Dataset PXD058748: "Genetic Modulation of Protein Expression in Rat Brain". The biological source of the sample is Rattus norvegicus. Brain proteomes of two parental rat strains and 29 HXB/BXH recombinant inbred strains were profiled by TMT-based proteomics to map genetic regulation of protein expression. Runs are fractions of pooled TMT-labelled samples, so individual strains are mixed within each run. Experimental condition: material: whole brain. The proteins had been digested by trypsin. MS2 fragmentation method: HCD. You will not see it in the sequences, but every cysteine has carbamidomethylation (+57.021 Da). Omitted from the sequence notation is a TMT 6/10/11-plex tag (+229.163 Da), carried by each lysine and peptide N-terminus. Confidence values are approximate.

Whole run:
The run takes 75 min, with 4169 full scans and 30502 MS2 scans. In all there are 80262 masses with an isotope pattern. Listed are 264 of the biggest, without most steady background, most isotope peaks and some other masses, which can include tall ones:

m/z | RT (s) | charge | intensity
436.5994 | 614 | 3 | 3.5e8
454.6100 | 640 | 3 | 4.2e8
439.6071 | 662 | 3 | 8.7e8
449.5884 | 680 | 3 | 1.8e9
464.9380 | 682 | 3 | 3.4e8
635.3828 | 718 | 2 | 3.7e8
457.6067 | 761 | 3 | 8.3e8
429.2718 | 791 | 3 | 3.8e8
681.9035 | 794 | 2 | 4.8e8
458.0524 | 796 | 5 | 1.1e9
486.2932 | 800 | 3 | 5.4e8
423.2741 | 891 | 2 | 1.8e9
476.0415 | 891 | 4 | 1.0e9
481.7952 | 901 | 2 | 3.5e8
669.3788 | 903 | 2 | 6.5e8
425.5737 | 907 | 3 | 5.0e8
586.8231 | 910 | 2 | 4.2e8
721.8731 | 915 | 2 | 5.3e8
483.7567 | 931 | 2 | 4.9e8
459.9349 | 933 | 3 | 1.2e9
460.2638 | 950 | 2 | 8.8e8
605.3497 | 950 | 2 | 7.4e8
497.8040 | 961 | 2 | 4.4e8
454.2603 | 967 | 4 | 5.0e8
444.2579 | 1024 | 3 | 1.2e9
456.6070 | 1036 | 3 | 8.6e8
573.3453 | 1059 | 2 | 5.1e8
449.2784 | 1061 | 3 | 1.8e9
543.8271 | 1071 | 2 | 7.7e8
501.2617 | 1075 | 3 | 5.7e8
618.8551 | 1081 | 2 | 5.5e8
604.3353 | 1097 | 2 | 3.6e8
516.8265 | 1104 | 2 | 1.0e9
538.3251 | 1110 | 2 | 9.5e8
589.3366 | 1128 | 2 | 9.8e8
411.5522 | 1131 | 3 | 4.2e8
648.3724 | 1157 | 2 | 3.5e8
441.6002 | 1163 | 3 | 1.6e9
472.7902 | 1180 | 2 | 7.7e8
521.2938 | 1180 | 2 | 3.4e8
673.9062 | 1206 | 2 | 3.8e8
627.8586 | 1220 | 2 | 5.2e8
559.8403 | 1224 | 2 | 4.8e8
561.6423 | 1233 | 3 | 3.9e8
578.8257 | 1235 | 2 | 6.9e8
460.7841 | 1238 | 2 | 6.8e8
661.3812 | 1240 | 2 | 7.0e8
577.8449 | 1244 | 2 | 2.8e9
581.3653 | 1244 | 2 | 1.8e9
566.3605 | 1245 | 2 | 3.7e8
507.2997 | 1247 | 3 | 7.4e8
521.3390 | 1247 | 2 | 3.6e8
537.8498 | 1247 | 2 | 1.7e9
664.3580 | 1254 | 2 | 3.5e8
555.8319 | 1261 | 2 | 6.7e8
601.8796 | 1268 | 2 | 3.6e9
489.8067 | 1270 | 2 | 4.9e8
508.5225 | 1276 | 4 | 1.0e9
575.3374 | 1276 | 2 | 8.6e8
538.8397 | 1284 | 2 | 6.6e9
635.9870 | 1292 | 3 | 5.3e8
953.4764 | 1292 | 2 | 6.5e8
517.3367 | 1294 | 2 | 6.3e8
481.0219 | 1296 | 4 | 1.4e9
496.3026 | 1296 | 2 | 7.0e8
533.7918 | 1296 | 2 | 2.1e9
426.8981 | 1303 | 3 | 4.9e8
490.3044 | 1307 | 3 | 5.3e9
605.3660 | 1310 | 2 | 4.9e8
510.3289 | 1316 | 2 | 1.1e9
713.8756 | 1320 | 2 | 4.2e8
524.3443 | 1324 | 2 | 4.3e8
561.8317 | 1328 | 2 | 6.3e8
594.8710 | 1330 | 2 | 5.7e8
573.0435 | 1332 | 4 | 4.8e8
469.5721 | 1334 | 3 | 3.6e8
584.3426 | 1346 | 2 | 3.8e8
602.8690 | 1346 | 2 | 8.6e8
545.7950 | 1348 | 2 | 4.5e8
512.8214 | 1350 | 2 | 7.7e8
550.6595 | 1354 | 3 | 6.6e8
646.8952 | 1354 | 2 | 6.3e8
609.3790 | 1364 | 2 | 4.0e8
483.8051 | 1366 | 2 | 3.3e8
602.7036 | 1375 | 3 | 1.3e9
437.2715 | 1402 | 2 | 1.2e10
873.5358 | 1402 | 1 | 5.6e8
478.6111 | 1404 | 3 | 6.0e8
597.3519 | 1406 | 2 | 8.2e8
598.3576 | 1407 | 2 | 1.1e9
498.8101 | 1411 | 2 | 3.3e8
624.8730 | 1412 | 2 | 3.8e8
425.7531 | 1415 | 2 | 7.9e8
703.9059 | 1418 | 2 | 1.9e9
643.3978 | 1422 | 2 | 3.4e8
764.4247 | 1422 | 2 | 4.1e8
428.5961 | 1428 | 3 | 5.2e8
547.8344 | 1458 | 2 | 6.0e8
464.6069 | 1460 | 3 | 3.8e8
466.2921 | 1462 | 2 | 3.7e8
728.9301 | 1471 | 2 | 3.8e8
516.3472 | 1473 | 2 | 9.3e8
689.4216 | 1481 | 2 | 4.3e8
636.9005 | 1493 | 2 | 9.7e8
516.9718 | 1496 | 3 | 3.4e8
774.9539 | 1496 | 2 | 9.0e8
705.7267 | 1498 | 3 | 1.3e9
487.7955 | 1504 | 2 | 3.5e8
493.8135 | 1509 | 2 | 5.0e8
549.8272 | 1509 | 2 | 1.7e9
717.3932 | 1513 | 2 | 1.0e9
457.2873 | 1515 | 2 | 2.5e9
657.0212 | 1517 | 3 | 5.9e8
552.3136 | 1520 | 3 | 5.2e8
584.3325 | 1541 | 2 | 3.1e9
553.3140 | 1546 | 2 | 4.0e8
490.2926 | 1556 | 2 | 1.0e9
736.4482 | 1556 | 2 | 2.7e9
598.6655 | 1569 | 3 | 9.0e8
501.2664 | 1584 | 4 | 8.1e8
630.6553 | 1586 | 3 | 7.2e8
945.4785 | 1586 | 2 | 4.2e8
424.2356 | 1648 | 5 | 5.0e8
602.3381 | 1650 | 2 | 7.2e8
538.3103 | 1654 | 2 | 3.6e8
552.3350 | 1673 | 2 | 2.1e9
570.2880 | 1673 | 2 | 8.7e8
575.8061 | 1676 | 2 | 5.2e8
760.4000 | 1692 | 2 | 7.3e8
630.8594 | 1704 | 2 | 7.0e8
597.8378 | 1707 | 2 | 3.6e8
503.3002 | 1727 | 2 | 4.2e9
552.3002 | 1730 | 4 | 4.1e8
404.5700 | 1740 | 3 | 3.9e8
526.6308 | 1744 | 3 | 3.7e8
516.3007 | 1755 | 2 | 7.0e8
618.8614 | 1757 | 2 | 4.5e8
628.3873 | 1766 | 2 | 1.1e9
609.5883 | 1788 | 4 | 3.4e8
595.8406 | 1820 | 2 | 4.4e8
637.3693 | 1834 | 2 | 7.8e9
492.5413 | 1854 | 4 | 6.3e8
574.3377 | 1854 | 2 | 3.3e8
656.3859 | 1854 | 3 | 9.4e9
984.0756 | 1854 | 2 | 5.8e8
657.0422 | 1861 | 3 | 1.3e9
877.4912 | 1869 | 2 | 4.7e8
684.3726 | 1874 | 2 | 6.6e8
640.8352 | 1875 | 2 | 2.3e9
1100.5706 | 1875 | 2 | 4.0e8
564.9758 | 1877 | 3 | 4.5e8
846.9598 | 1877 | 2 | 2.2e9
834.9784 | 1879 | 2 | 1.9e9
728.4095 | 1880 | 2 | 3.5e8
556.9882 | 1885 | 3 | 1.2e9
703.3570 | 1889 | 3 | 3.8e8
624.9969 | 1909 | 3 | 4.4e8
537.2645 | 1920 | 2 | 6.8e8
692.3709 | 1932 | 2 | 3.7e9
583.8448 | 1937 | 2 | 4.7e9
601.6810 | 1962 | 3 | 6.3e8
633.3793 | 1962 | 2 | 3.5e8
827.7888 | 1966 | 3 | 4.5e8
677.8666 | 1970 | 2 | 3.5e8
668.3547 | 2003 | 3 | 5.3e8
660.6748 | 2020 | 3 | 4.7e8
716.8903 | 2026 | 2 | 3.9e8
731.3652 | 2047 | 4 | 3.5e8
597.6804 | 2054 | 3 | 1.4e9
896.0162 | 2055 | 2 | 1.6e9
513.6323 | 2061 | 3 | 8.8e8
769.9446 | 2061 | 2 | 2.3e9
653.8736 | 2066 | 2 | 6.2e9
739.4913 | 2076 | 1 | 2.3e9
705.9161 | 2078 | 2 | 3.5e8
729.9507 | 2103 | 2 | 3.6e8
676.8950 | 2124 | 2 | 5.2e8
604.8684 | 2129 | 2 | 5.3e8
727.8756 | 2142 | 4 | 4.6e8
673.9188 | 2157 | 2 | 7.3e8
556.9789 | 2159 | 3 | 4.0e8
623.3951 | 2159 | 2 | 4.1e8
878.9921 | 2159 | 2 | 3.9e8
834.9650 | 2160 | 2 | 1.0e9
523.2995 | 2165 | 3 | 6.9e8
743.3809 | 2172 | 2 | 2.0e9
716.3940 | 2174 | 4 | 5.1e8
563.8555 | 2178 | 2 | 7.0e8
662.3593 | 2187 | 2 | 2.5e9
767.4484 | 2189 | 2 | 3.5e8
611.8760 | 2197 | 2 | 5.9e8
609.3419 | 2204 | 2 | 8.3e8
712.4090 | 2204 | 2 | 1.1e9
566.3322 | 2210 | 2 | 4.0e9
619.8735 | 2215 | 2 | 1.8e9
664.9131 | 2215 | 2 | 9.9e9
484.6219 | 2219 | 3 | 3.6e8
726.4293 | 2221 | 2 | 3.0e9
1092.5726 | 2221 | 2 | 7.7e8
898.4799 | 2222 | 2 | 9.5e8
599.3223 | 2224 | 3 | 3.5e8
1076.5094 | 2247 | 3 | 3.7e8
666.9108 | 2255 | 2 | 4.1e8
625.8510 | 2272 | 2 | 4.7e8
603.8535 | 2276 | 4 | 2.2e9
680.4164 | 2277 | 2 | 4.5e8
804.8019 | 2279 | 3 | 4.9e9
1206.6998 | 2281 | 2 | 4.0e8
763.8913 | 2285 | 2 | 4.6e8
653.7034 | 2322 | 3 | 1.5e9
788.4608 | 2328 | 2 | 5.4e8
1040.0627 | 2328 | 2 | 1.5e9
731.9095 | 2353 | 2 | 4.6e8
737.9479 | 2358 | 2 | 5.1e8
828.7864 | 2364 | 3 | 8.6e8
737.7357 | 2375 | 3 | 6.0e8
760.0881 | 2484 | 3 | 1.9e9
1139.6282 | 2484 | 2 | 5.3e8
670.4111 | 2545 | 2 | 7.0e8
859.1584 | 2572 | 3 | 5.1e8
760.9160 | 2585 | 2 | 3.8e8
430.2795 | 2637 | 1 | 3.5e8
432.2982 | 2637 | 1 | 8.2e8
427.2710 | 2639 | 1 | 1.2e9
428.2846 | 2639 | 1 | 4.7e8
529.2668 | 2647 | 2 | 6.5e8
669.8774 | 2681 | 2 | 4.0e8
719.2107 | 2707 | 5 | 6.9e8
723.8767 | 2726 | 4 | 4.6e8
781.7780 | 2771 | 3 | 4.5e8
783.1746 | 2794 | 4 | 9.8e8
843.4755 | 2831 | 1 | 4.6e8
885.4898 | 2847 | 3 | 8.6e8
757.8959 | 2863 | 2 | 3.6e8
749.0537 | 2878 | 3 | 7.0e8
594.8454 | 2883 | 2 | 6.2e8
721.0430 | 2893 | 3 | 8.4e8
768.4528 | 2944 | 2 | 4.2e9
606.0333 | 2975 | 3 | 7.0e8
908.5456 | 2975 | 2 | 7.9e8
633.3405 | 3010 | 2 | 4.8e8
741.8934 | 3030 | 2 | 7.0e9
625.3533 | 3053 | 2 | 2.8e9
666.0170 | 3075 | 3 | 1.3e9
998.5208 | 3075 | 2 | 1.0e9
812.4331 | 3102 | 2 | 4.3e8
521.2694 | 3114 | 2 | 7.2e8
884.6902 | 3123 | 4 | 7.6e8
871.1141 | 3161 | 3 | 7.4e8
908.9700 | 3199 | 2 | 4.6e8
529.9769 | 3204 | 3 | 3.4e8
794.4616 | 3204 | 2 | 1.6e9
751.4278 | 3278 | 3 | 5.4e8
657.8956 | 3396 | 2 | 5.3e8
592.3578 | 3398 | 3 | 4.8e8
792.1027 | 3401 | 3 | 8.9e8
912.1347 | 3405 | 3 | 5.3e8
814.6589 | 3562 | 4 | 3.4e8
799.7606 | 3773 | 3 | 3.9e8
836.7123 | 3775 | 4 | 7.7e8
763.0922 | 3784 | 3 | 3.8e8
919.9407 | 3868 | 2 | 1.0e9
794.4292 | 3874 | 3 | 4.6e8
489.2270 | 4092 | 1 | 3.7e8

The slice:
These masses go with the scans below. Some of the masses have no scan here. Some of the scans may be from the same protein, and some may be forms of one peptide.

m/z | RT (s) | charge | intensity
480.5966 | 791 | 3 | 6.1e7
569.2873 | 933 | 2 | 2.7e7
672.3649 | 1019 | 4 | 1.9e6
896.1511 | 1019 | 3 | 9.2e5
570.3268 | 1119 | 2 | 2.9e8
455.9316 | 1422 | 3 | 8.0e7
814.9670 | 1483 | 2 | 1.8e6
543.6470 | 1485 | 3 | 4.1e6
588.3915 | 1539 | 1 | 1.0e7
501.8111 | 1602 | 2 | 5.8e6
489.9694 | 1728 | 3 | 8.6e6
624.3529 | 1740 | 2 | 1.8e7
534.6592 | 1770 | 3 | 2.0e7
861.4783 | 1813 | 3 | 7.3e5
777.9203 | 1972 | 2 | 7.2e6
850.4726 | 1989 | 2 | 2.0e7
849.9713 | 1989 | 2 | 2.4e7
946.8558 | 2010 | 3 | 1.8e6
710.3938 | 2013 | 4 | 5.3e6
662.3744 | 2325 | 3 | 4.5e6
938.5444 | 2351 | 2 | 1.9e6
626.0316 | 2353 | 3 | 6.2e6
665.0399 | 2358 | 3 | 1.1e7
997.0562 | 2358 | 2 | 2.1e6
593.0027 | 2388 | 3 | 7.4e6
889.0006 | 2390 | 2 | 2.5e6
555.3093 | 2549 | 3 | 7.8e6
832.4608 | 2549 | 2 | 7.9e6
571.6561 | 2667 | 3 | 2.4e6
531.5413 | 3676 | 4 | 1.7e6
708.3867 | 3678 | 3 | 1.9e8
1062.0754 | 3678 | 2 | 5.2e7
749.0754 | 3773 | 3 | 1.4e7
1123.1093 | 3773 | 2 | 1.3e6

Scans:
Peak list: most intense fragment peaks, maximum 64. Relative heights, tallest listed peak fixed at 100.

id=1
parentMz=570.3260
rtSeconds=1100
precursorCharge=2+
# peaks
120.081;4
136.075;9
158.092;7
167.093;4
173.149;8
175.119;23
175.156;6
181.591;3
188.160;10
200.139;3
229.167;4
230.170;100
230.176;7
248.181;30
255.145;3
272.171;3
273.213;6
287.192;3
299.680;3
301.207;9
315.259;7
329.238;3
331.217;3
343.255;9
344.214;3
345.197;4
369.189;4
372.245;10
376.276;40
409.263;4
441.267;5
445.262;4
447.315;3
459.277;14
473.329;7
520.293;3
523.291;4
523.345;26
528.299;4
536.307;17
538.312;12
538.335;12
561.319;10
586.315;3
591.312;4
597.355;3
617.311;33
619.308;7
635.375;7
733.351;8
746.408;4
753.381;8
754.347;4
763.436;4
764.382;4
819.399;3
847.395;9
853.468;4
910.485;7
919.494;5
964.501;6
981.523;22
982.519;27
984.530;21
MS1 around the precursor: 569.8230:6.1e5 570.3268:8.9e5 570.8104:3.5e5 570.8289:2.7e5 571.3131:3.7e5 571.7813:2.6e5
Proposed peptide: GGTGDFK 95%
From: Branched-chain-amino-acid aminotransferase, cytosolic (Bcat1, P54690)
Fragment annotation:
imm F	120.081
intact tag	230.170
b1	287.192
b2	344.214
y1	376.276
b3	445.262
y2	523.345
precursor-H2O++	561.319
b5	617.311
b6	764.382
y6	853.468

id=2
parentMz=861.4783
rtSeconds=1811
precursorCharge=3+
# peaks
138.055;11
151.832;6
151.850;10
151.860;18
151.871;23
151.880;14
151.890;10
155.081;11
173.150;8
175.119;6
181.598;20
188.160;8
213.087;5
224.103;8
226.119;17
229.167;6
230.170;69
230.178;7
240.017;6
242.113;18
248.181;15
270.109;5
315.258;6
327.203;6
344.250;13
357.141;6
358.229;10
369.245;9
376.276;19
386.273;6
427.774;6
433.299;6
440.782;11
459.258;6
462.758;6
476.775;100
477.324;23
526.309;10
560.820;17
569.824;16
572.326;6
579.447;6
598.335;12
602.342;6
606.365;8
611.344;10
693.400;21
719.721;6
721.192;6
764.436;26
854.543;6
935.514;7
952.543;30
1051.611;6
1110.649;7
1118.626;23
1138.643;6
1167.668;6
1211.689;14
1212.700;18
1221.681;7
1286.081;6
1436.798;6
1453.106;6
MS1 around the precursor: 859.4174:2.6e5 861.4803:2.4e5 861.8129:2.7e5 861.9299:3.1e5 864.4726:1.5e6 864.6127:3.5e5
Proposed peptide: RPLSGPDVSTPQPGSLASETK 99%
From: non-specific serine/threonine protein kinase (Pak4, F7FL63)
Fragment annotation:
internal-GP	155.081
internal-PD	213.087
internal-SGP-H2O	224.103
internal-PQ	226.119
intact tag	230.170
internal-SGP	242.113
internal-GPD	270.109
internal-SGPD	357.141
y1	376.276
b1	386.273
b7++	476.775
y2	477.324
b8++	526.309
b9-H2O++	560.820
b9++	569.824
y3	606.365
b10-H2O++	611.344
y4	693.400
y5	764.436
b7-NH3	935.514
b7	952.543
b8	1051.611
a9	1110.649
y9	1118.626
b9	1138.643
b10-H2O	1221.681

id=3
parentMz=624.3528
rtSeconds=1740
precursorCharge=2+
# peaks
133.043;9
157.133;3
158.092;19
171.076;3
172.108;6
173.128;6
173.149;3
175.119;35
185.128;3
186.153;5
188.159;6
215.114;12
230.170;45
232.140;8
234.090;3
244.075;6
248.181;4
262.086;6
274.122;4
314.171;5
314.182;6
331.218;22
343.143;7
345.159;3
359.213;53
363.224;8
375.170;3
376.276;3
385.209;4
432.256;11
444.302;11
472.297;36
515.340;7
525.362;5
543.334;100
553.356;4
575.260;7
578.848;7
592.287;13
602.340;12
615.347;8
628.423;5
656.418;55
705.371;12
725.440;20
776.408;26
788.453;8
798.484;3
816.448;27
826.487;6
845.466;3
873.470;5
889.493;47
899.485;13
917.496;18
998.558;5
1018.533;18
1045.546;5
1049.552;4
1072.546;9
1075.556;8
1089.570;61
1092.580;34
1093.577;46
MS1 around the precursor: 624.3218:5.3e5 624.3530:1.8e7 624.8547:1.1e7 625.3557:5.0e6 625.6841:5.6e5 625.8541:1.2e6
Proposed peptide: ELAICTVGR 99%
From: Serine/threonine-protein kinase mTOR (Mtor, P42346)
Fragment annotation:
imm C(cam)	133.043
internal-LA-CO	157.133
y1-NH3	158.092
y1	175.119
internal-LA	185.128
y2-NH3	215.114
intact tag	230.170
y2	232.140
internal-CT-CO	234.090
internal-CT-H2O	244.075
internal-CT	262.086
internal-IC	274.122
y3-NH3	314.182
a1	331.218
internal-AIC	345.159
b1	359.213
internal-ICT	375.170
y4	432.256
a2	444.302
b2	472.297
a3	515.340
b3	543.334
y5-NH3	575.260
y5	592.287
precursor-H2O++	615.347
a4	628.423
b4	656.418
y6	705.371
y7	776.408
a5	788.453
b5	816.448
y8	889.493
b6-H2O	899.485
b6	917.496
b7-H2O	998.558

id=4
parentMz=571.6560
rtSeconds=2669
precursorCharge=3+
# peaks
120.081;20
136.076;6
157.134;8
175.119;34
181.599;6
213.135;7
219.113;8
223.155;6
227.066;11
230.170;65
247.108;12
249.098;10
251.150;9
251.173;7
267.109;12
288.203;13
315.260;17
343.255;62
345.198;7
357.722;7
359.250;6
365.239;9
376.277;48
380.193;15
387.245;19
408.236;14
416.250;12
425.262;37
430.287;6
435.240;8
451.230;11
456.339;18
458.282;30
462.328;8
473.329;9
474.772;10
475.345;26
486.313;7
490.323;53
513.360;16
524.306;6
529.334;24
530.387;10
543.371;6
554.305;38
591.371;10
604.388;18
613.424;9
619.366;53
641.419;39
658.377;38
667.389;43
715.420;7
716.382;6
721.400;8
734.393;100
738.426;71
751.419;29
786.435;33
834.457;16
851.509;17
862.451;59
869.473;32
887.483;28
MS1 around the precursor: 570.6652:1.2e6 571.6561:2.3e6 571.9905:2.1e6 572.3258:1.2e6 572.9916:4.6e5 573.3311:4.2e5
Proposed peptide: LFEDQLALEHLR 99%
From: LETM1 domain-containing protein LETM2, mitochondrial (Letm2, Q5PQQ5)
Fragment annotation:
imm F	120.081
y1	175.119
y3++	213.135
internal-HL-CO	223.155
intact tag	230.170
internal-EH-H2O	249.098
internal-HL	251.150
internal-EH	267.109
y2	288.203
a1	315.260
b1	343.255
internal-LEH	380.193
y3-NH3	408.236
y3	425.262
internal-ALEH	451.230
a2	462.328
b2	490.323
y4	554.305
a3	591.371
b3	619.366
y5	667.389
b4-H2O	716.382
y6-NH3	721.400
b4	734.393
y6	738.426
a5	834.457
y7	851.509
b5	862.451

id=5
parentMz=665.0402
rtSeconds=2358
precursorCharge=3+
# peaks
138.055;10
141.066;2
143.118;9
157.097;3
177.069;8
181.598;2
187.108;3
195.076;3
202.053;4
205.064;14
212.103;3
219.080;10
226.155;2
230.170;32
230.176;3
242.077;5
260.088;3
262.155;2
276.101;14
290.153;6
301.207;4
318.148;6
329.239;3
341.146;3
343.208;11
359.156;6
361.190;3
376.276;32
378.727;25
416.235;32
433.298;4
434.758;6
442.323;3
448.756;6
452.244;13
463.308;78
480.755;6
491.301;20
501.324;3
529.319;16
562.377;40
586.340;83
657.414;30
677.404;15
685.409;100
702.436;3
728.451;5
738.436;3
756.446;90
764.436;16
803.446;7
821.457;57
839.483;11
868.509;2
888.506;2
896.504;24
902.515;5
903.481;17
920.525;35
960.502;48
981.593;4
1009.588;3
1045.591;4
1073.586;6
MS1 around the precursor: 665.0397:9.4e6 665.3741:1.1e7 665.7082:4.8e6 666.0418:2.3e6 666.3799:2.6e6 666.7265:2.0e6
Proposed peptide: ADIGVAM(ox)GIVGSDVSK 99%
From: Sodium/potassium-transporting ATPase subunit alpha-1 (Atp1a1, P06685)
Fragment annotation:
internal-GV	157.097
internal-M(ox)G-CO	177.069
internal-VS	187.108
internal-M(ox)G	205.064
internal-AM(ox)	219.080
intact tag	230.170
internal-GSD-H2O	242.077
internal-GSD	260.088
internal-AM(ox)G	276.101
b1	301.207
internal-VAM(ox)	318.148
internal-VGSD	359.156
y1	376.276
b2	416.235
y2	463.308
a3	501.324
b3	529.319
y3	562.377
b4	586.340
a5	657.414
y4	677.404
b5	685.409
a6	728.451
b6-H2O	738.436
b6	756.446
y5	764.436
y6-H2O	803.446
y6	821.457
b7-CH4SO	839.483
b8-CH4SO	896.504
y7-H2O	902.515
b7	903.481
y7	920.525
b8	960.502
b9-CH4SO	1009.588
a9	1045.591
b9	1073.586

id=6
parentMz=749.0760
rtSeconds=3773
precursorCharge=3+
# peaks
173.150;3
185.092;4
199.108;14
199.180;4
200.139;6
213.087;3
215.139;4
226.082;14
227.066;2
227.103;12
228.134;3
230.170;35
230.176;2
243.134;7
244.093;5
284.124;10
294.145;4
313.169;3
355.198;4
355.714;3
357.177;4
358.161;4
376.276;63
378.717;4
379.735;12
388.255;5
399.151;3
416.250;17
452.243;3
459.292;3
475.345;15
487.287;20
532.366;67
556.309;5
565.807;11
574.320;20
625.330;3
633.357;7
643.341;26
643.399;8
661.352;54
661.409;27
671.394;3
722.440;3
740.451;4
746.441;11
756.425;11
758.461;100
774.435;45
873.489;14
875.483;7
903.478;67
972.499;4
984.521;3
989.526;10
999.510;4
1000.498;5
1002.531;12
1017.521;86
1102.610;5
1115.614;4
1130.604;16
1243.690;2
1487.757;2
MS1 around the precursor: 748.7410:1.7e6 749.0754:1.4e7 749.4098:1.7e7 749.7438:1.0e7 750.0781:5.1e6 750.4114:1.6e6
Proposed peptide: WASSLENLLEDPEGVK 99%
From: Regulator of G-protein signaling 10 (Rgs10, P49806)
Fragment annotation:
internal-DP-CO	185.092
internal-PE-CO	199.108
internal-NL-CO	200.139
internal-DP	213.087
internal-LE-CO	215.139
internal-EN-H2O	226.082
internal-PE	227.103
internal-NL	228.134
intact tag	230.170
internal-LE	243.134
internal-EN	244.093
internal-PEG	284.124
internal-LEN	357.177
internal-LED	358.161
y1	376.276
y5++	379.735
a1	388.255
internal-DPEG	399.151
b1	416.250
a2	459.292
y2	475.345
b2	487.287
y3	532.366
b3-H2O	556.309
b3	574.320
a4	633.357
b4-H2O	643.341
y4-H2O	643.399
b4	661.352
y4	661.409
y5-H2O	740.451
a5	746.441
b5-H2O	756.425
y5	758.461
b5	774.435
y6	873.489
a6	875.483
b6	903.478
y7-H2O	984.521
a7	989.526
b7-H2O	999.510
b7-NH3	1000.498
y7	1002.531
b7	1017.521
a8	1102.610
y8	1115.614
b8	1130.604
b9	1243.690
b11	1487.757

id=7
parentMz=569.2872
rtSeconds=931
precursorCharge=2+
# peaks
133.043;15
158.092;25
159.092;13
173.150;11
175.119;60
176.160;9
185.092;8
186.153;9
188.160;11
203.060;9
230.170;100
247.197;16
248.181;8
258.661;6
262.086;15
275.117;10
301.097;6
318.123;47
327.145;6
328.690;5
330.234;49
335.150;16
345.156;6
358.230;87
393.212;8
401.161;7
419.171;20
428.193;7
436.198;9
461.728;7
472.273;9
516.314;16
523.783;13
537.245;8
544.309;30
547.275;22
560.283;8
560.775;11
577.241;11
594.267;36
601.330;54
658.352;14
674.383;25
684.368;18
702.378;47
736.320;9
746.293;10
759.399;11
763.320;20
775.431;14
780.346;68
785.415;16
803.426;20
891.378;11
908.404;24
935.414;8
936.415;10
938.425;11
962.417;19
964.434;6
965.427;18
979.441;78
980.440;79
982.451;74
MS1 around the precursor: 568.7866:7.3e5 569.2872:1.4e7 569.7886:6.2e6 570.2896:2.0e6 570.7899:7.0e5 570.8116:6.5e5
Proposed peptide: QWGTTCR 99%
From: Bifunctional 3'-phosphoadenosine 5'-phosphosulfate synthase 1 (Papss1, A0A0G2K0L0)
Fragment annotation:
imm C(cam)	133.043
y1-NH3	158.092
imm W	159.092
y1	175.119
intact tag	230.170
internal-TC	262.086
y2-NH3	318.123
internal-WGT-H2O	327.145
a1	330.234
y2	335.150
internal-WGT	345.156
b1	358.230
y3-NH3	419.171
y3	436.198
a2	516.314
y4	537.245
b2	544.309
precursor-H2O++	560.283
precursor-NH3++	560.775
y5-NH3	577.241
y5	594.267
b3	601.330
a4	674.383
b4-H2O	684.368
b4	702.378
y6-NH3	763.320
a5	775.431
y6	780.346
b5-H2O	785.415
b5	803.426

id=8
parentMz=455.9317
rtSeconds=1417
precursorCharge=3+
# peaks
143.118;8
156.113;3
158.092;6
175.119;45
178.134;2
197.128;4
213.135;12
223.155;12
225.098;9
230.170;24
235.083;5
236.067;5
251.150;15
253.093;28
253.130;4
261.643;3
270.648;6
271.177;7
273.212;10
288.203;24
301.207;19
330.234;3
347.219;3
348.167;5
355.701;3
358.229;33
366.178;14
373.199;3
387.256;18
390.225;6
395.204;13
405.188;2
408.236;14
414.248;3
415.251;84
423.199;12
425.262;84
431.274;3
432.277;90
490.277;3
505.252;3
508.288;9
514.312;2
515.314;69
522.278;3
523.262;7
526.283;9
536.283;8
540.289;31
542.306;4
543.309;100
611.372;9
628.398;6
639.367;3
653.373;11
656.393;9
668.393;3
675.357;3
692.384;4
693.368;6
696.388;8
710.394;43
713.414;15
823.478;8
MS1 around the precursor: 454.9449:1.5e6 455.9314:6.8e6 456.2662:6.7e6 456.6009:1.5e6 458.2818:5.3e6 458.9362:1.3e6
Proposed peptide: AGGQLGLDHLR 99%
From: Rab3 GTPase-activating protein catalytic subunit (Rab3gap1, F1LP59)
Fragment annotation:
y1-NH3	158.092
y1	175.119
y3++	213.135
internal-HL-CO	223.155
internal-DH-CO	225.098
intact tag	230.170
internal-HL	251.150
internal-DH	253.093
y4-H2O++	261.643
y4++	270.648
y2-NH3	271.177
a1	273.212
y2	288.203
b1	301.207
a2	330.234
y6++	355.701
b2	358.229
internal-LDH	366.178
a3	387.256
y3-NH3	408.236
b3	415.251
internal-GLDH	423.199
y3	425.262
a4	515.314
y4-H2O	522.278
y4-NH3	523.262
b4-NH3	526.283
y4	540.289
b4	543.309
a5	628.398
b5-NH3	639.367
y5	653.373
b5	656.393
y6-H2O	692.384
y6-NH3	693.368
b6-NH3	696.388
y6	710.394
b6	713.414
y7	823.478

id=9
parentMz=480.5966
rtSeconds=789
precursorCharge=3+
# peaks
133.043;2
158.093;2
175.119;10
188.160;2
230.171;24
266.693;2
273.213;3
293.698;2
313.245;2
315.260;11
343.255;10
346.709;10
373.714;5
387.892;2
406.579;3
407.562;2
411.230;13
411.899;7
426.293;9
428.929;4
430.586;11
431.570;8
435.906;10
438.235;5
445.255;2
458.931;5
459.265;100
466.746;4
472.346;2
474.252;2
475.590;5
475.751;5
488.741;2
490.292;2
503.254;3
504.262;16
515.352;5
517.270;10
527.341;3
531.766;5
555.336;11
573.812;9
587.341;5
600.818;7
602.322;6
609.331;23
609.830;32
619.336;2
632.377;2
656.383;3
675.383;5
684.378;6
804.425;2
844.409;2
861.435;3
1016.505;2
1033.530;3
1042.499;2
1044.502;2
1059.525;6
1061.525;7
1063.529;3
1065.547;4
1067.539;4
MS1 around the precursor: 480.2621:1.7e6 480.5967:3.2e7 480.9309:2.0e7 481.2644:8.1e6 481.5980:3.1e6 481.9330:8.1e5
Proposed peptide: LM(ox)EECKR 99%
From: Vesicle-associated membrane protein-associated protein A (Vapa, Q9Z270)
Fragment annotation:
imm C(cam)	133.043
y1-NH3	158.093
y1	175.119
intact tag	230.171
y2++	266.693
a1	315.260
b1	343.255
y3++	346.709
y4++	411.230
b2-CH4SO	426.293
precursor-CH4SO+++	459.265
y5-H2O++	466.746
y5++	475.751
b2	490.292
y2-NH3	515.352
b3-CH4SO	555.336
b3	619.336
y3-NH3	675.383
b4-CH4SO	684.378
y4-NH3	804.425
b5-CH4SO	844.409
y6-CH4SO	1033.530

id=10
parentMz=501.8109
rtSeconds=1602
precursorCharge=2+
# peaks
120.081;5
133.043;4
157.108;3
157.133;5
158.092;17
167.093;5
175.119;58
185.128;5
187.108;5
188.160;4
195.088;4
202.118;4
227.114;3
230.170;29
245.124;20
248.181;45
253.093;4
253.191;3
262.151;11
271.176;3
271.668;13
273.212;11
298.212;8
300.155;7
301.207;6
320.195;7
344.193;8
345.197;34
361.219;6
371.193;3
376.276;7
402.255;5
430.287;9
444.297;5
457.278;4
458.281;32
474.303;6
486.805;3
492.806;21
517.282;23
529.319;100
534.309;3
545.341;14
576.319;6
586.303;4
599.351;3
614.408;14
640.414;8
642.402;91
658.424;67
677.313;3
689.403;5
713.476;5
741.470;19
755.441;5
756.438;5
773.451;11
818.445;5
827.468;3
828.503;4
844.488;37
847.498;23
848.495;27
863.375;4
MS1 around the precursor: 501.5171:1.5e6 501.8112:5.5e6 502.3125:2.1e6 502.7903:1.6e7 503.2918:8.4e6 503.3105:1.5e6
Proposed peptide: DLALVSR 99%
From: Integrator complex subunit 3 (Ints3, A0A8I6G926)
Fragment annotation:
y1-H2O	157.108
internal-LA-CO	157.133
y1-NH3	158.092
y1	175.119
internal-LA	185.128
internal-VS	187.108
intact tag	230.170
y2-NH3	245.124
y2	262.151
internal-LAL	298.212
y3-NH3	344.193
b1	345.197
y3	361.219
a2	430.287
y4-NH3	457.278
b2	458.281
y4	474.303
precursor-H2O++	492.806
b3	529.319
y5	545.341
a4	614.408
y6-H2O	640.414
b4	642.402
y6	658.424
a5	713.476
b5	741.470
b6	828.503

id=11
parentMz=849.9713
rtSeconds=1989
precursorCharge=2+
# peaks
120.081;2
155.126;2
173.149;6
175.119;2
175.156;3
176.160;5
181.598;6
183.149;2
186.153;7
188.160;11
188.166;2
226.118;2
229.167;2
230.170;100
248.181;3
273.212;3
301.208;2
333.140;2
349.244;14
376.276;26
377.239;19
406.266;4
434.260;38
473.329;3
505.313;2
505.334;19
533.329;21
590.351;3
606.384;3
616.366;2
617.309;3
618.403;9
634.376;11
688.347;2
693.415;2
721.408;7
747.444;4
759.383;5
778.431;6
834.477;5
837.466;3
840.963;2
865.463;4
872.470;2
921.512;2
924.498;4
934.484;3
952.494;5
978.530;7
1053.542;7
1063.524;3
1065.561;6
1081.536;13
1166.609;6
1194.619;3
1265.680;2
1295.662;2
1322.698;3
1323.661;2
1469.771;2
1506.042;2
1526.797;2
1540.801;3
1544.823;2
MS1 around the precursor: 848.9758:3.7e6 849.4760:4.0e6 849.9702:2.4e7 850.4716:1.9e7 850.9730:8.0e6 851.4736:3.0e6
Proposed peptide: FGVTSGSSELEK 99%
From: COMM domain containing 7 (Commd7, A0ABK0LV51)
Fragment annotation:
imm F	120.081
intact tag	230.170
internal-TSGS	333.140
a1	349.244
y1	376.276
b1	377.239
a2	406.266
b2	434.260
a3	505.334
b3	533.329
a4	606.384
b4-H2O	616.366
y3	618.403
b4	634.376
a5	693.415
b5	721.408
y4	747.444
b6	778.431
y5	834.477
a7	837.466
precursor-H2O++	840.963
b7	865.463
y6	921.512
a8	924.498
b8-H2O	934.484
b8	952.494
y7	978.530
a9	1053.542
b9-H2O	1063.524
y8	1065.561
b9	1081.536
y9	1166.609
b10	1194.619
y10	1265.680
a11	1295.662
y11	1322.698
b11	1323.661

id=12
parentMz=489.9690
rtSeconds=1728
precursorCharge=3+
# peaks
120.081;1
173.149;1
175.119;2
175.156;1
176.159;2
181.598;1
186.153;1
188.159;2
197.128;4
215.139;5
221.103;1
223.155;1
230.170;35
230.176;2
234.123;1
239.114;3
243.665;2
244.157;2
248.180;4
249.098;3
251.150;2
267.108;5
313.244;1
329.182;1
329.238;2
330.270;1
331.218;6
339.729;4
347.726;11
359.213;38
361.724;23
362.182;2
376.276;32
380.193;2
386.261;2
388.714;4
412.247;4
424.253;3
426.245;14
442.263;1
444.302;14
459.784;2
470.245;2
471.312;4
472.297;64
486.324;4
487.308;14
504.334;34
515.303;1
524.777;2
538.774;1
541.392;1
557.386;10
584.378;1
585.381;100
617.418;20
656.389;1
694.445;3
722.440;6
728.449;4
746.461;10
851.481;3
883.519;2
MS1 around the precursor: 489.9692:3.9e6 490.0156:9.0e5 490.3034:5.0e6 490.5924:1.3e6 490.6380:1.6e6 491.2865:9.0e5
Proposed peptide: EILHEIQK 99%
From: eIF-2-alpha kinase GCN2 (Eif2ak4, D4A7V9)
Fragment annotation:
internal-LH-CO	223.155
intact tag	230.170
internal-HE-CO	239.114
y2-NH3++	244.157
internal-HE-H2O	249.098
internal-LH	251.150
internal-HE	267.108
a1	331.218
b1	359.213
b4++	361.724
internal-LHE-H2O	362.182
y1	376.276
internal-LHE	380.193
b5++	426.245
y5++	442.263
a2	444.302
b2	472.297
y2-H2O	486.324
y2-NH3	487.308
y2	504.334
a3	557.386
b3	585.381
y3	617.418
a4	694.445
b4	722.440
y4-H2O	728.449
y4	746.461
b5	851.481
y5	883.519

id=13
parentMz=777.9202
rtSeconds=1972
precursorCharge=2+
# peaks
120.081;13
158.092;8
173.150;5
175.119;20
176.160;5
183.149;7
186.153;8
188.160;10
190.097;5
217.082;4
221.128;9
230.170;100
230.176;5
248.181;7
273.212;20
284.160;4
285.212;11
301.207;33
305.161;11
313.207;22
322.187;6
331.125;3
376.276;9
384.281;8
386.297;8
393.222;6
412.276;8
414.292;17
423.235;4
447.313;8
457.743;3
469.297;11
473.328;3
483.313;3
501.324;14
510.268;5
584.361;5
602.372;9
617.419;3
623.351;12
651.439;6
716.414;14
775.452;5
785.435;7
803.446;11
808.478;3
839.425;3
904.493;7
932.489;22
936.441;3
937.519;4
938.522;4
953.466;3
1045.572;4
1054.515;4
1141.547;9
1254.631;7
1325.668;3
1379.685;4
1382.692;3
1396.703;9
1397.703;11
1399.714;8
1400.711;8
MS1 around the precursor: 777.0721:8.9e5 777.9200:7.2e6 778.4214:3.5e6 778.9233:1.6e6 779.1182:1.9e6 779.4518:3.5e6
Proposed peptide: ALSTNSELSTFR 99%
From: Collectin-12 (Colec12, Q4V885)
Fragment annotation:
imm F	120.081
y1-NH3	158.092
y1	175.119
internal-SE	217.082
intact tag	230.170
a1	273.212
b1	301.207
y2-NH3	305.161
y2	322.187
internal-NSE	331.125
a2	386.297
b2	414.292
y3	423.235
a3	473.328
b3-H2O	483.313
b3	501.324
y4	510.268
b4-H2O	584.361
b4	602.372
y5	623.351
b5	716.414
a6	775.452
b6-H2O	785.435
b6	803.446
y7	839.425
a7	904.493
b7	932.489
y8-NH3	936.441
y8	953.466
b8	1045.572
y9	1054.515
y10	1141.547
y11	1254.631

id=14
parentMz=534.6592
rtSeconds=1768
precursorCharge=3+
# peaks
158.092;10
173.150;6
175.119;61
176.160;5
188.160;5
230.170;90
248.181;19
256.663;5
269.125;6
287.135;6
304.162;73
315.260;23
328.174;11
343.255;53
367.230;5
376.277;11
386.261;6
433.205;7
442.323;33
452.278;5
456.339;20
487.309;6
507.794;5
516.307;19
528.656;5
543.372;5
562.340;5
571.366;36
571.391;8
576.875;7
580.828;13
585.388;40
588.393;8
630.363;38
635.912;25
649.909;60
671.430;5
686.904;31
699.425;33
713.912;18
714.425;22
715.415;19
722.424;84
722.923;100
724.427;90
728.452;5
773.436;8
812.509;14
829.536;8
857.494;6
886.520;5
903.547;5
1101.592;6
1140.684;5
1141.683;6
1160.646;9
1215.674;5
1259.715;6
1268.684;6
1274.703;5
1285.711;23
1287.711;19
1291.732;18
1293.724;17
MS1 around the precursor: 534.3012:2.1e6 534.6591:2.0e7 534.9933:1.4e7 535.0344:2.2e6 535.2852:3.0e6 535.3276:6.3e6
Proposed peptide: LVEQLKEER 99%
From: Luc7-like protein (Luc7l3, D3ZFB2)
Fragment annotation:
y1-NH3	158.092
y1	175.119
intact tag	230.170
y2-NH3	287.135
y2	304.162
a1	315.260
b1	343.255
y3	433.205
b2	442.323
y5++	452.278
internal-KE	487.309
y6-NH3++	507.794
y6++	516.307
precursor-H2O+++	528.656
a3	543.372
b3	571.366
b6-NH3++	576.875
y7++	580.828
b6++	585.388
y8++	630.363
b7++	649.909
a4	671.430
b4	699.425
b8++	714.425
internal-EQLK	728.452
y4-NH3	773.436
b5	812.509
y5-NH3	886.520
y5	903.547
y7	1160.646
y8	1259.715

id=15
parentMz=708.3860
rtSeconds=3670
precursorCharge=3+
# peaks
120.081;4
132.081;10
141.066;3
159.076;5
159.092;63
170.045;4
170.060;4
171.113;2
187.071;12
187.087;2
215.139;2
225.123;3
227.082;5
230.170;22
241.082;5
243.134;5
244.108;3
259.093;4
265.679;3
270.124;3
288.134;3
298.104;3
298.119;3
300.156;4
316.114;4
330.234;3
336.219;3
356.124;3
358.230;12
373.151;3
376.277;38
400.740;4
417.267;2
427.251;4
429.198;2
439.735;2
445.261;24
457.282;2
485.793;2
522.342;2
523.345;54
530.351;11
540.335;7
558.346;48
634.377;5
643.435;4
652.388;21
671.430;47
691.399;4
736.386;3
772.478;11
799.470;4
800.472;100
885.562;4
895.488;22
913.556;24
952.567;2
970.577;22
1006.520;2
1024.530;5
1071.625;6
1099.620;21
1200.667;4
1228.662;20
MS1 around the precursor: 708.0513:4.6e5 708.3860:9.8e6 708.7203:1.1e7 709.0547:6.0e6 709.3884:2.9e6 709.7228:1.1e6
Proposed peptide: QSILELGEEWGEFK 99%
From: Branched-chain-amino-acid aminotransferase, cytosolic (Bcat1, P54690)
Fragment annotation:
imm F	120.081
internal-GE-CO	159.076
imm W	159.092
internal-LG	171.113
internal-GE	187.071
internal-LE-CO	215.139
internal-LE-H2O	225.123
intact tag	230.170
internal-EE-H2O	241.082
internal-LE	243.134
internal-WG	244.108
internal-EE	259.093
internal-GEE-H2O	298.104
internal-ELG	300.156
internal-GEE	316.114
a1	330.234
b1	358.230
internal-EWG	373.151
y1	376.277
a2	417.267
b2-H2O	427.251
internal-ELGE	429.198
y5-NH3++	439.735
b2	445.261
y2	523.345
a3	530.351
b3-H2O	540.335
b3	558.346
y3-H2O	634.377
a4	643.435
y3	652.388
b4	671.430
y4-H2O	691.399
a5	772.478
b5	800.472
a6	885.562
y5	895.488
b6	913.556
b7-H2O	952.567
b7	970.577
y6-H2O	1006.520
y6	1024.530
a8	1071.625
b8	1099.620
a9	1200.667
b9	1228.662

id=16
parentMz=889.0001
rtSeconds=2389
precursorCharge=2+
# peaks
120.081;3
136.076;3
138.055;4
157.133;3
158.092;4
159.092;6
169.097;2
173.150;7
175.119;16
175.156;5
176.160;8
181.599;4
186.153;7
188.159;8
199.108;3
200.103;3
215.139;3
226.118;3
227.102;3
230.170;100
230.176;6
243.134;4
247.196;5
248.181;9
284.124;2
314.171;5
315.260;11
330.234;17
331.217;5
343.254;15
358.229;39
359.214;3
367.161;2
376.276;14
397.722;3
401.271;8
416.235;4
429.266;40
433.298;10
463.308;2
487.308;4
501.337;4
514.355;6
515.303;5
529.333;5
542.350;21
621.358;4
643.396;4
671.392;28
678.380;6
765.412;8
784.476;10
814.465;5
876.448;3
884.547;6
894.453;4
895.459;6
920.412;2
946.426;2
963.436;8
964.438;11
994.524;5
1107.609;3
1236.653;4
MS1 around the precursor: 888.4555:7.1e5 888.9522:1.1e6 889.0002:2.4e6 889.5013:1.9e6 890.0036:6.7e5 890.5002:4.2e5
Proposed peptide: QAIELVESGGMGK 99%
From: Sodium/hydrogen exchanger 1 (Slc9a1, P26431)
Fragment annotation:
intact tag	230.170
internal-AIE	314.171
a1	330.234
b1	358.229
y1	376.276
a2	401.271
b2	429.266
y2	433.298
a3	514.355
b3	542.350
y4	621.358
a4	643.396
b4	671.392
y5	678.380
y6	765.412
b5	784.476
y7-H2O	876.448
y7	894.453

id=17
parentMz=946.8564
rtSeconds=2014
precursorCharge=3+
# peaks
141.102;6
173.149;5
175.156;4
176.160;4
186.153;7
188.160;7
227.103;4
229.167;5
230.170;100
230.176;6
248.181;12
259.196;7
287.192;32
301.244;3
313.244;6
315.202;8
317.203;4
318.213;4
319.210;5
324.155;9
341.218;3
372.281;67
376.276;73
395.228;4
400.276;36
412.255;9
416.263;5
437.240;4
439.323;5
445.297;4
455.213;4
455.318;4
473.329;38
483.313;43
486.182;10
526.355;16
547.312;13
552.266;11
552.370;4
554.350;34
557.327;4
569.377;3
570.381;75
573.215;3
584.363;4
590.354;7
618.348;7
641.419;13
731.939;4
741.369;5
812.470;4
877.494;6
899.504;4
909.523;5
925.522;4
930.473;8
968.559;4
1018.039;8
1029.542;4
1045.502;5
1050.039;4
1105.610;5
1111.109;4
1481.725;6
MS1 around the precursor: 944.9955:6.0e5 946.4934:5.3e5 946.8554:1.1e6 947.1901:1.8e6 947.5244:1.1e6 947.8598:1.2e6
Proposed peptide: GIM(ox)APPEIDKSPSEGDVAPPK 99%
From: CRACD like (Cracdl, A0A8I6AQQ3)
Fragment annotation:
internal-PE	227.103
intact tag	230.170
a1	259.196
b1	287.192
internal-PPE	324.155
a2	372.281
y1	376.276
b2	400.276
internal-PPEI	437.240
internal-KS	445.297
internal-PEID	455.213
y2-H2O	455.318
y2	473.329
b3-CH4SO	483.313
internal-PSEGD	486.182
b3	547.312
internal-PPEID	552.266
y3-H2O	552.370
b4-CH4SO	554.350
y3	570.381
a4	590.354
b4	618.348
y4	641.419
internal-PEIDK	812.470
b7-CH4SO	877.494
internal-PEIDKS	899.504
internal-PPEIDK	909.523
precursor-CH4SO+++	925.522
b16++	1050.039
b9-CH4SO	1105.610
y17++	1111.109

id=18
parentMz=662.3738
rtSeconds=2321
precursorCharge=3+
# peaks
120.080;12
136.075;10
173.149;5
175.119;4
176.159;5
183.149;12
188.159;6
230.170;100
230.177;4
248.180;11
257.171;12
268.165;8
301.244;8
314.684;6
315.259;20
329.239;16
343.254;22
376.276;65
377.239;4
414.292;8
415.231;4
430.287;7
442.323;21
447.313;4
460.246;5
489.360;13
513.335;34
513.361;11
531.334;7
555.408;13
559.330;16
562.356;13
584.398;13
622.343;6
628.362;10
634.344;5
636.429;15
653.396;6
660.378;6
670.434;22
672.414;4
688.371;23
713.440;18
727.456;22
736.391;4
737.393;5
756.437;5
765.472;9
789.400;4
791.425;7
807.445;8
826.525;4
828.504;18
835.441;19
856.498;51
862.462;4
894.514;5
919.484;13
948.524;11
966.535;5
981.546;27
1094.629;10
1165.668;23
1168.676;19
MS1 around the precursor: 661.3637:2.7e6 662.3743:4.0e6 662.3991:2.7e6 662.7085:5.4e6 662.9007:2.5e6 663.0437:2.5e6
Proposed peptide: VLLDGEPIGAYDHK 99%
From: ABC-type oligopeptide transporter ABCB9 (Abcb9, Q9QYJ4)
Fragment annotation:
imm Y	136.075
intact tag	230.170
y2++	257.171
internal-PIG	268.165
a1	301.244
y3++	314.684
b1	329.239
y1	376.276
b2	442.323
y6++	460.246
y2	513.335
b3	555.408
y3	628.362
b4	670.434
b5	727.456
y4	791.425
a6	828.504
b6	856.498
y5	862.462
y6	919.484
Probably mixed in: ISEEFLK, charge 2, m/z 662.40; its peaks: b2 430.287, y2 489.360, b3 559.330, y3 636.429, b4 688.371, y4 765.472, b5 835.441, y5 894.514, b6 948.524, y6 981.546

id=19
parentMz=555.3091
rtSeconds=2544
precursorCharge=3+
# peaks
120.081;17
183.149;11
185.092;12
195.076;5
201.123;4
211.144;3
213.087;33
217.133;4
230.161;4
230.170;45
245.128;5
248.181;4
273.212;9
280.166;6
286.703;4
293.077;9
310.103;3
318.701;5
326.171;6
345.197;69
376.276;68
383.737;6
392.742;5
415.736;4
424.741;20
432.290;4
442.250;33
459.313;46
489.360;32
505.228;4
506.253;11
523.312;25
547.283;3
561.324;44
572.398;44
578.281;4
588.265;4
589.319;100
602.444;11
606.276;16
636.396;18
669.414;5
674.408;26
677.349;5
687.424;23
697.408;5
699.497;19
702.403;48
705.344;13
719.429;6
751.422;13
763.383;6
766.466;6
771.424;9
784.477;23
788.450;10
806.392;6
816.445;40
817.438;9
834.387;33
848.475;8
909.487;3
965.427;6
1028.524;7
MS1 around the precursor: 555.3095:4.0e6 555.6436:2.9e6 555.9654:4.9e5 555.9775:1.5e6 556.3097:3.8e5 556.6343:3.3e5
Proposed peptide: DPFLNPDLM(ox)K 99%
From: G protein subunit gamma 13 (Gng13, G3V8Y0)
Fragment annotation:
imm F	120.081
internal-PD-CO	185.092
internal-PD	213.087
internal-PF-CO	217.133
intact tag	230.170
internal-PF	245.128
y3-CH4SO++	286.703
y3++	318.701
internal-PDL	326.171
b1	345.197
y1	376.276
y5-CH4SO++	392.742
y5-H2O++	415.736
y5++	424.741
b2	442.250
y2-CH4SO	459.313
y2	523.312
a3	561.324
y3-CH4SO	572.398
b3	589.319
y3	636.396
a4	674.408
y4-CH4SO	687.424
b4	702.403
y4	751.422
y5-CH4SO	784.477
a5	788.450
b5	816.445
y5	848.475
b7	1028.524

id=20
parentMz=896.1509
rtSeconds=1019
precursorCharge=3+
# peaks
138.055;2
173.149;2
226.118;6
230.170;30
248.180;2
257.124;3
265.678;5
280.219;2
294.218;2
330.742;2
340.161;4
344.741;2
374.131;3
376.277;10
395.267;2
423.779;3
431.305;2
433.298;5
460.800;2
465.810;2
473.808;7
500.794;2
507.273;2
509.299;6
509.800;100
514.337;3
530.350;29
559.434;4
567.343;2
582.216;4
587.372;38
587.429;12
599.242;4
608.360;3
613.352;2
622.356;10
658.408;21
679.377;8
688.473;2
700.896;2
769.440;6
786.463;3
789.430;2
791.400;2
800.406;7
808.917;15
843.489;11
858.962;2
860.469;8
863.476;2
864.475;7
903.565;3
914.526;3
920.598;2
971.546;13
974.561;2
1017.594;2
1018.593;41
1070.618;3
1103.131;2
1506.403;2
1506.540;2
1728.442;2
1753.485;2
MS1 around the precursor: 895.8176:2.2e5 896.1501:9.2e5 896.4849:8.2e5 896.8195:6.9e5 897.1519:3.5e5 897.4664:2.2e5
Proposed peptide: KTTGGDPQNSGDVGAGQAGPGK 99%
From: CRACD like (Cracdl, A0A8I6AQQ3)
Fragment annotation:
internal-PQ	226.118
intact tag	230.170
internal-AGQ	257.124
y3++	265.678
b1++	294.218
internal-PQN	340.161
b2++	344.741
internal-NSGD	374.131
y1	376.277
b3++	395.267
b4++	423.779
y2	433.298
b6-H2O++	500.794
b6++	509.800
y3	530.350
a1	559.434
y4	587.372
b1	587.429
internal-PQNSGD	599.242
b8-H2O++	613.352
b8++	622.356
y5	658.408
b9++	679.377
b2	688.473
y6-NH3	769.440
y6	786.463
b12-NH3++	800.406
b12++	808.917
y7	843.489
b5	903.565
y8	914.526
y9	971.546
b6	1018.593
y10	1070.618

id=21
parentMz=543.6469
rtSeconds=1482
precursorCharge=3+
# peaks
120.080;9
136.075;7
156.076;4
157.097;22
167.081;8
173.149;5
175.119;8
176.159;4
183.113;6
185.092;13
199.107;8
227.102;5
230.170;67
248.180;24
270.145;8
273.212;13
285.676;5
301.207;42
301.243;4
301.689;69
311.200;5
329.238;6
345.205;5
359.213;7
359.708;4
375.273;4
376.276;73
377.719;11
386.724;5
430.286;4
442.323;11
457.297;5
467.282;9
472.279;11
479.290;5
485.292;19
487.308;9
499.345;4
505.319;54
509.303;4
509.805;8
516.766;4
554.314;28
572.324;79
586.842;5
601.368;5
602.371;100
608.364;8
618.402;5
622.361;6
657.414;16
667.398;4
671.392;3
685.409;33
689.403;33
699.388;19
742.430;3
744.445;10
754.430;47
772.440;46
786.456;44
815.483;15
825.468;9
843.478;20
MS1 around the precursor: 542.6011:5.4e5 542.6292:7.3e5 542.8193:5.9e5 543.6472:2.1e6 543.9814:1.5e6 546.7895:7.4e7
Proposed peptide: APSSLSAPSPEK 99%
From: Dehydrogenase/reductase 13 (Dhrs13, A0ABK0LED0)
Fragment annotation:
internal-PS-CO	157.097
internal-PS-H2O	167.081
internal-PS	185.092
internal-PE-CO	199.107
internal-PE	227.102
intact tag	230.170
a1	273.212
b1	301.207
y3++	301.689
y4++	345.205
y1	376.276
a3	457.297
b3-H2O	467.282
b3	485.292
y2-H2O	487.308
y2	505.319
b4-H2O	554.314
b4	572.324
y3	602.371
a5	657.414
b5-H2O	667.398
y4-H2O	671.392
b5	685.409
y4	689.403
a6	744.445
b6-H2O	754.430
b6	772.440
y5	786.456
a7	815.483
b7-H2O	825.468
b7	843.478

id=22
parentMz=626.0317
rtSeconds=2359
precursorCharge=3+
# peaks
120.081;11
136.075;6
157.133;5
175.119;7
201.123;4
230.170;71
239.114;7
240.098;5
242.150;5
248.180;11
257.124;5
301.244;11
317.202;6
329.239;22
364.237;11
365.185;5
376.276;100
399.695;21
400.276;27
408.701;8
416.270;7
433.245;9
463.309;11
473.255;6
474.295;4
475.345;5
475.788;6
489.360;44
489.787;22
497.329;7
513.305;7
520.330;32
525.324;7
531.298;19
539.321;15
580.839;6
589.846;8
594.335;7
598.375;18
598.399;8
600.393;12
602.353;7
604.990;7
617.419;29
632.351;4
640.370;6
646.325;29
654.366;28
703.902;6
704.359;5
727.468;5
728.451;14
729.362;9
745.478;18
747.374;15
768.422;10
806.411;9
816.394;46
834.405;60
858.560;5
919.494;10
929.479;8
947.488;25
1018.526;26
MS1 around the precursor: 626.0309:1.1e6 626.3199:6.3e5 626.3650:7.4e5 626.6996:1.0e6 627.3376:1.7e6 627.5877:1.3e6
Proposed peptide: SVDDTSLAIQQIK 99%
From: Collectin-12 (Colec12, Q4V885)
Fragment annotation:
internal-SL	201.123
intact tag	230.170
internal-IQ	242.150
internal-QQ	257.124
b1	317.202
y1	376.276
b2	416.270
y2	489.360
b3	531.298
y3-NH3	600.393
y3	617.419
b4	646.325
y4-H2O	727.468
y4-NH3	728.451
b5-H2O	729.362
y4	745.478
b5	747.374
a6	806.411
b6-H2O	816.394
b6	834.405
y5	858.560
a7	919.494
b7-H2O	929.479
b7	947.488
b8	1018.526

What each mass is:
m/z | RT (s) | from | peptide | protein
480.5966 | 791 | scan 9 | LM(ox)EECKR | Vapa
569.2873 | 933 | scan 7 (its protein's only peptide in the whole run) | QWGTTCR | Papss1 (rests on one peptide)
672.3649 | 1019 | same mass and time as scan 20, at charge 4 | KTTGGDPQNSGDVGAGQAGPGK | Cracdl
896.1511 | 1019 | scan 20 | KTTGGDPQNSGDVGAGQAGPGK | Cracdl
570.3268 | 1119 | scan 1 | GGTGDFK | Bcat1
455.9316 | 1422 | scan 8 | AGGQLGLDHLR | Rab3gap1
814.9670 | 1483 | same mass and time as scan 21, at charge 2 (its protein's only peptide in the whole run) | APSSLSAPSPEK | Dhrs13 (rests on one peptide)
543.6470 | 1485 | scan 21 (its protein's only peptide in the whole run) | APSSLSAPSPEK | Dhrs13 (rests on one peptide)
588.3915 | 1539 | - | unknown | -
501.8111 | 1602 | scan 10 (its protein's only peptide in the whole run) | DLALVSR | Ints3 (rests on one peptide)
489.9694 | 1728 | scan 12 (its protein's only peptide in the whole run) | EILHEIQK | Eif2ak4 (rests on one peptide)
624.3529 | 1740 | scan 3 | ELAICTVGR | Mtor
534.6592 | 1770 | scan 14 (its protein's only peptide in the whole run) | LVEQLKEER | Luc7l3 (rests on one peptide)
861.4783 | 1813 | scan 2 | RPLSGPDVSTPQPGSLASETK | Pak4
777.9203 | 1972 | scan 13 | ALSTNSELSTFR | Colec12
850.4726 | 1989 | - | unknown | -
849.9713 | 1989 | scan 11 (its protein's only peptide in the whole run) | FGVTSGSSELEK | Commd7 (rests on one peptide)
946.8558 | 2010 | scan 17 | GIM(ox)APPEIDKSPSEGDVAPPK | Cracdl
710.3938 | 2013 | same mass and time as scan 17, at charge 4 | GIM(ox)APPEIDKSPSEGDVAPPK | Cracdl
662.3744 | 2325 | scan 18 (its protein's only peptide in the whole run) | VLLDGEPIGAYDHK | Abcb9 (rests on one peptide)
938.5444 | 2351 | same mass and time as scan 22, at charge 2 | SVDDTSLAIQQIK | Colec12
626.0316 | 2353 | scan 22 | SVDDTSLAIQQIK | Colec12
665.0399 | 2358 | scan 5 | ADIGVAM(ox)GIVGSDVSK | Atp1a1
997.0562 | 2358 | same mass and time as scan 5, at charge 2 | ADIGVAM(ox)GIVGSDVSK | Atp1a1
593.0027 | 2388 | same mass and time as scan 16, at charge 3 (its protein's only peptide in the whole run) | QAIELVESGGMGK | Slc9a1 (rests on one peptide)
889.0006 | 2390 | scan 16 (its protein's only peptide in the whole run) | QAIELVESGGMGK | Slc9a1 (rests on one peptide)
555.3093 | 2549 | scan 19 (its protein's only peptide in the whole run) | DPFLNPDLM(ox)K | Gng13 (rests on one peptide)
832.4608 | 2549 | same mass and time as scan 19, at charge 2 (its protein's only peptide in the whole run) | DPFLNPDLM(ox)K | Gng13 (rests on one peptide)
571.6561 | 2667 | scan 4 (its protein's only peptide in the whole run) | LFEDQLALEHLR | Letm2 (rests on one peptide)
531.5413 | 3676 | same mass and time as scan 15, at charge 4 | QSILELGEEWGEFK | Bcat1
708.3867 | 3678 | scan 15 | QSILELGEEWGEFK | Bcat1
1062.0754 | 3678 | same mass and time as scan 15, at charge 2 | QSILELGEEWGEFK | Bcat1
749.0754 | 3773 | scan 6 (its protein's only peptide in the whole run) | WASSLENLLEDPEGVK | Rgs10 (rests on one peptide)
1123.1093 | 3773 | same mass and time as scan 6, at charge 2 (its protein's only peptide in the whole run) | WASSLENLLEDPEGVK | Rgs10 (rests on one peptide)

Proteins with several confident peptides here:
- Scans 1 and 15: 2 peptides of Branched-chain-amino-acid aminotransferase, cytosolic (Bcat1, P54690). These scans cover residues 241-247 and 317-330 of its 411 residues.
- Scans 13 and 22: 2 peptides of Collectin-12 (Colec12, Q4V885). These scans cover residues 101-112 and 226-238 of its 742 residues.
- Scans 17 and 20: 2 peptides of CRACD like (Cracdl, A0A8I6AQQ3). These scans cover residues 608-628 and 829-850 of its 1160 residues.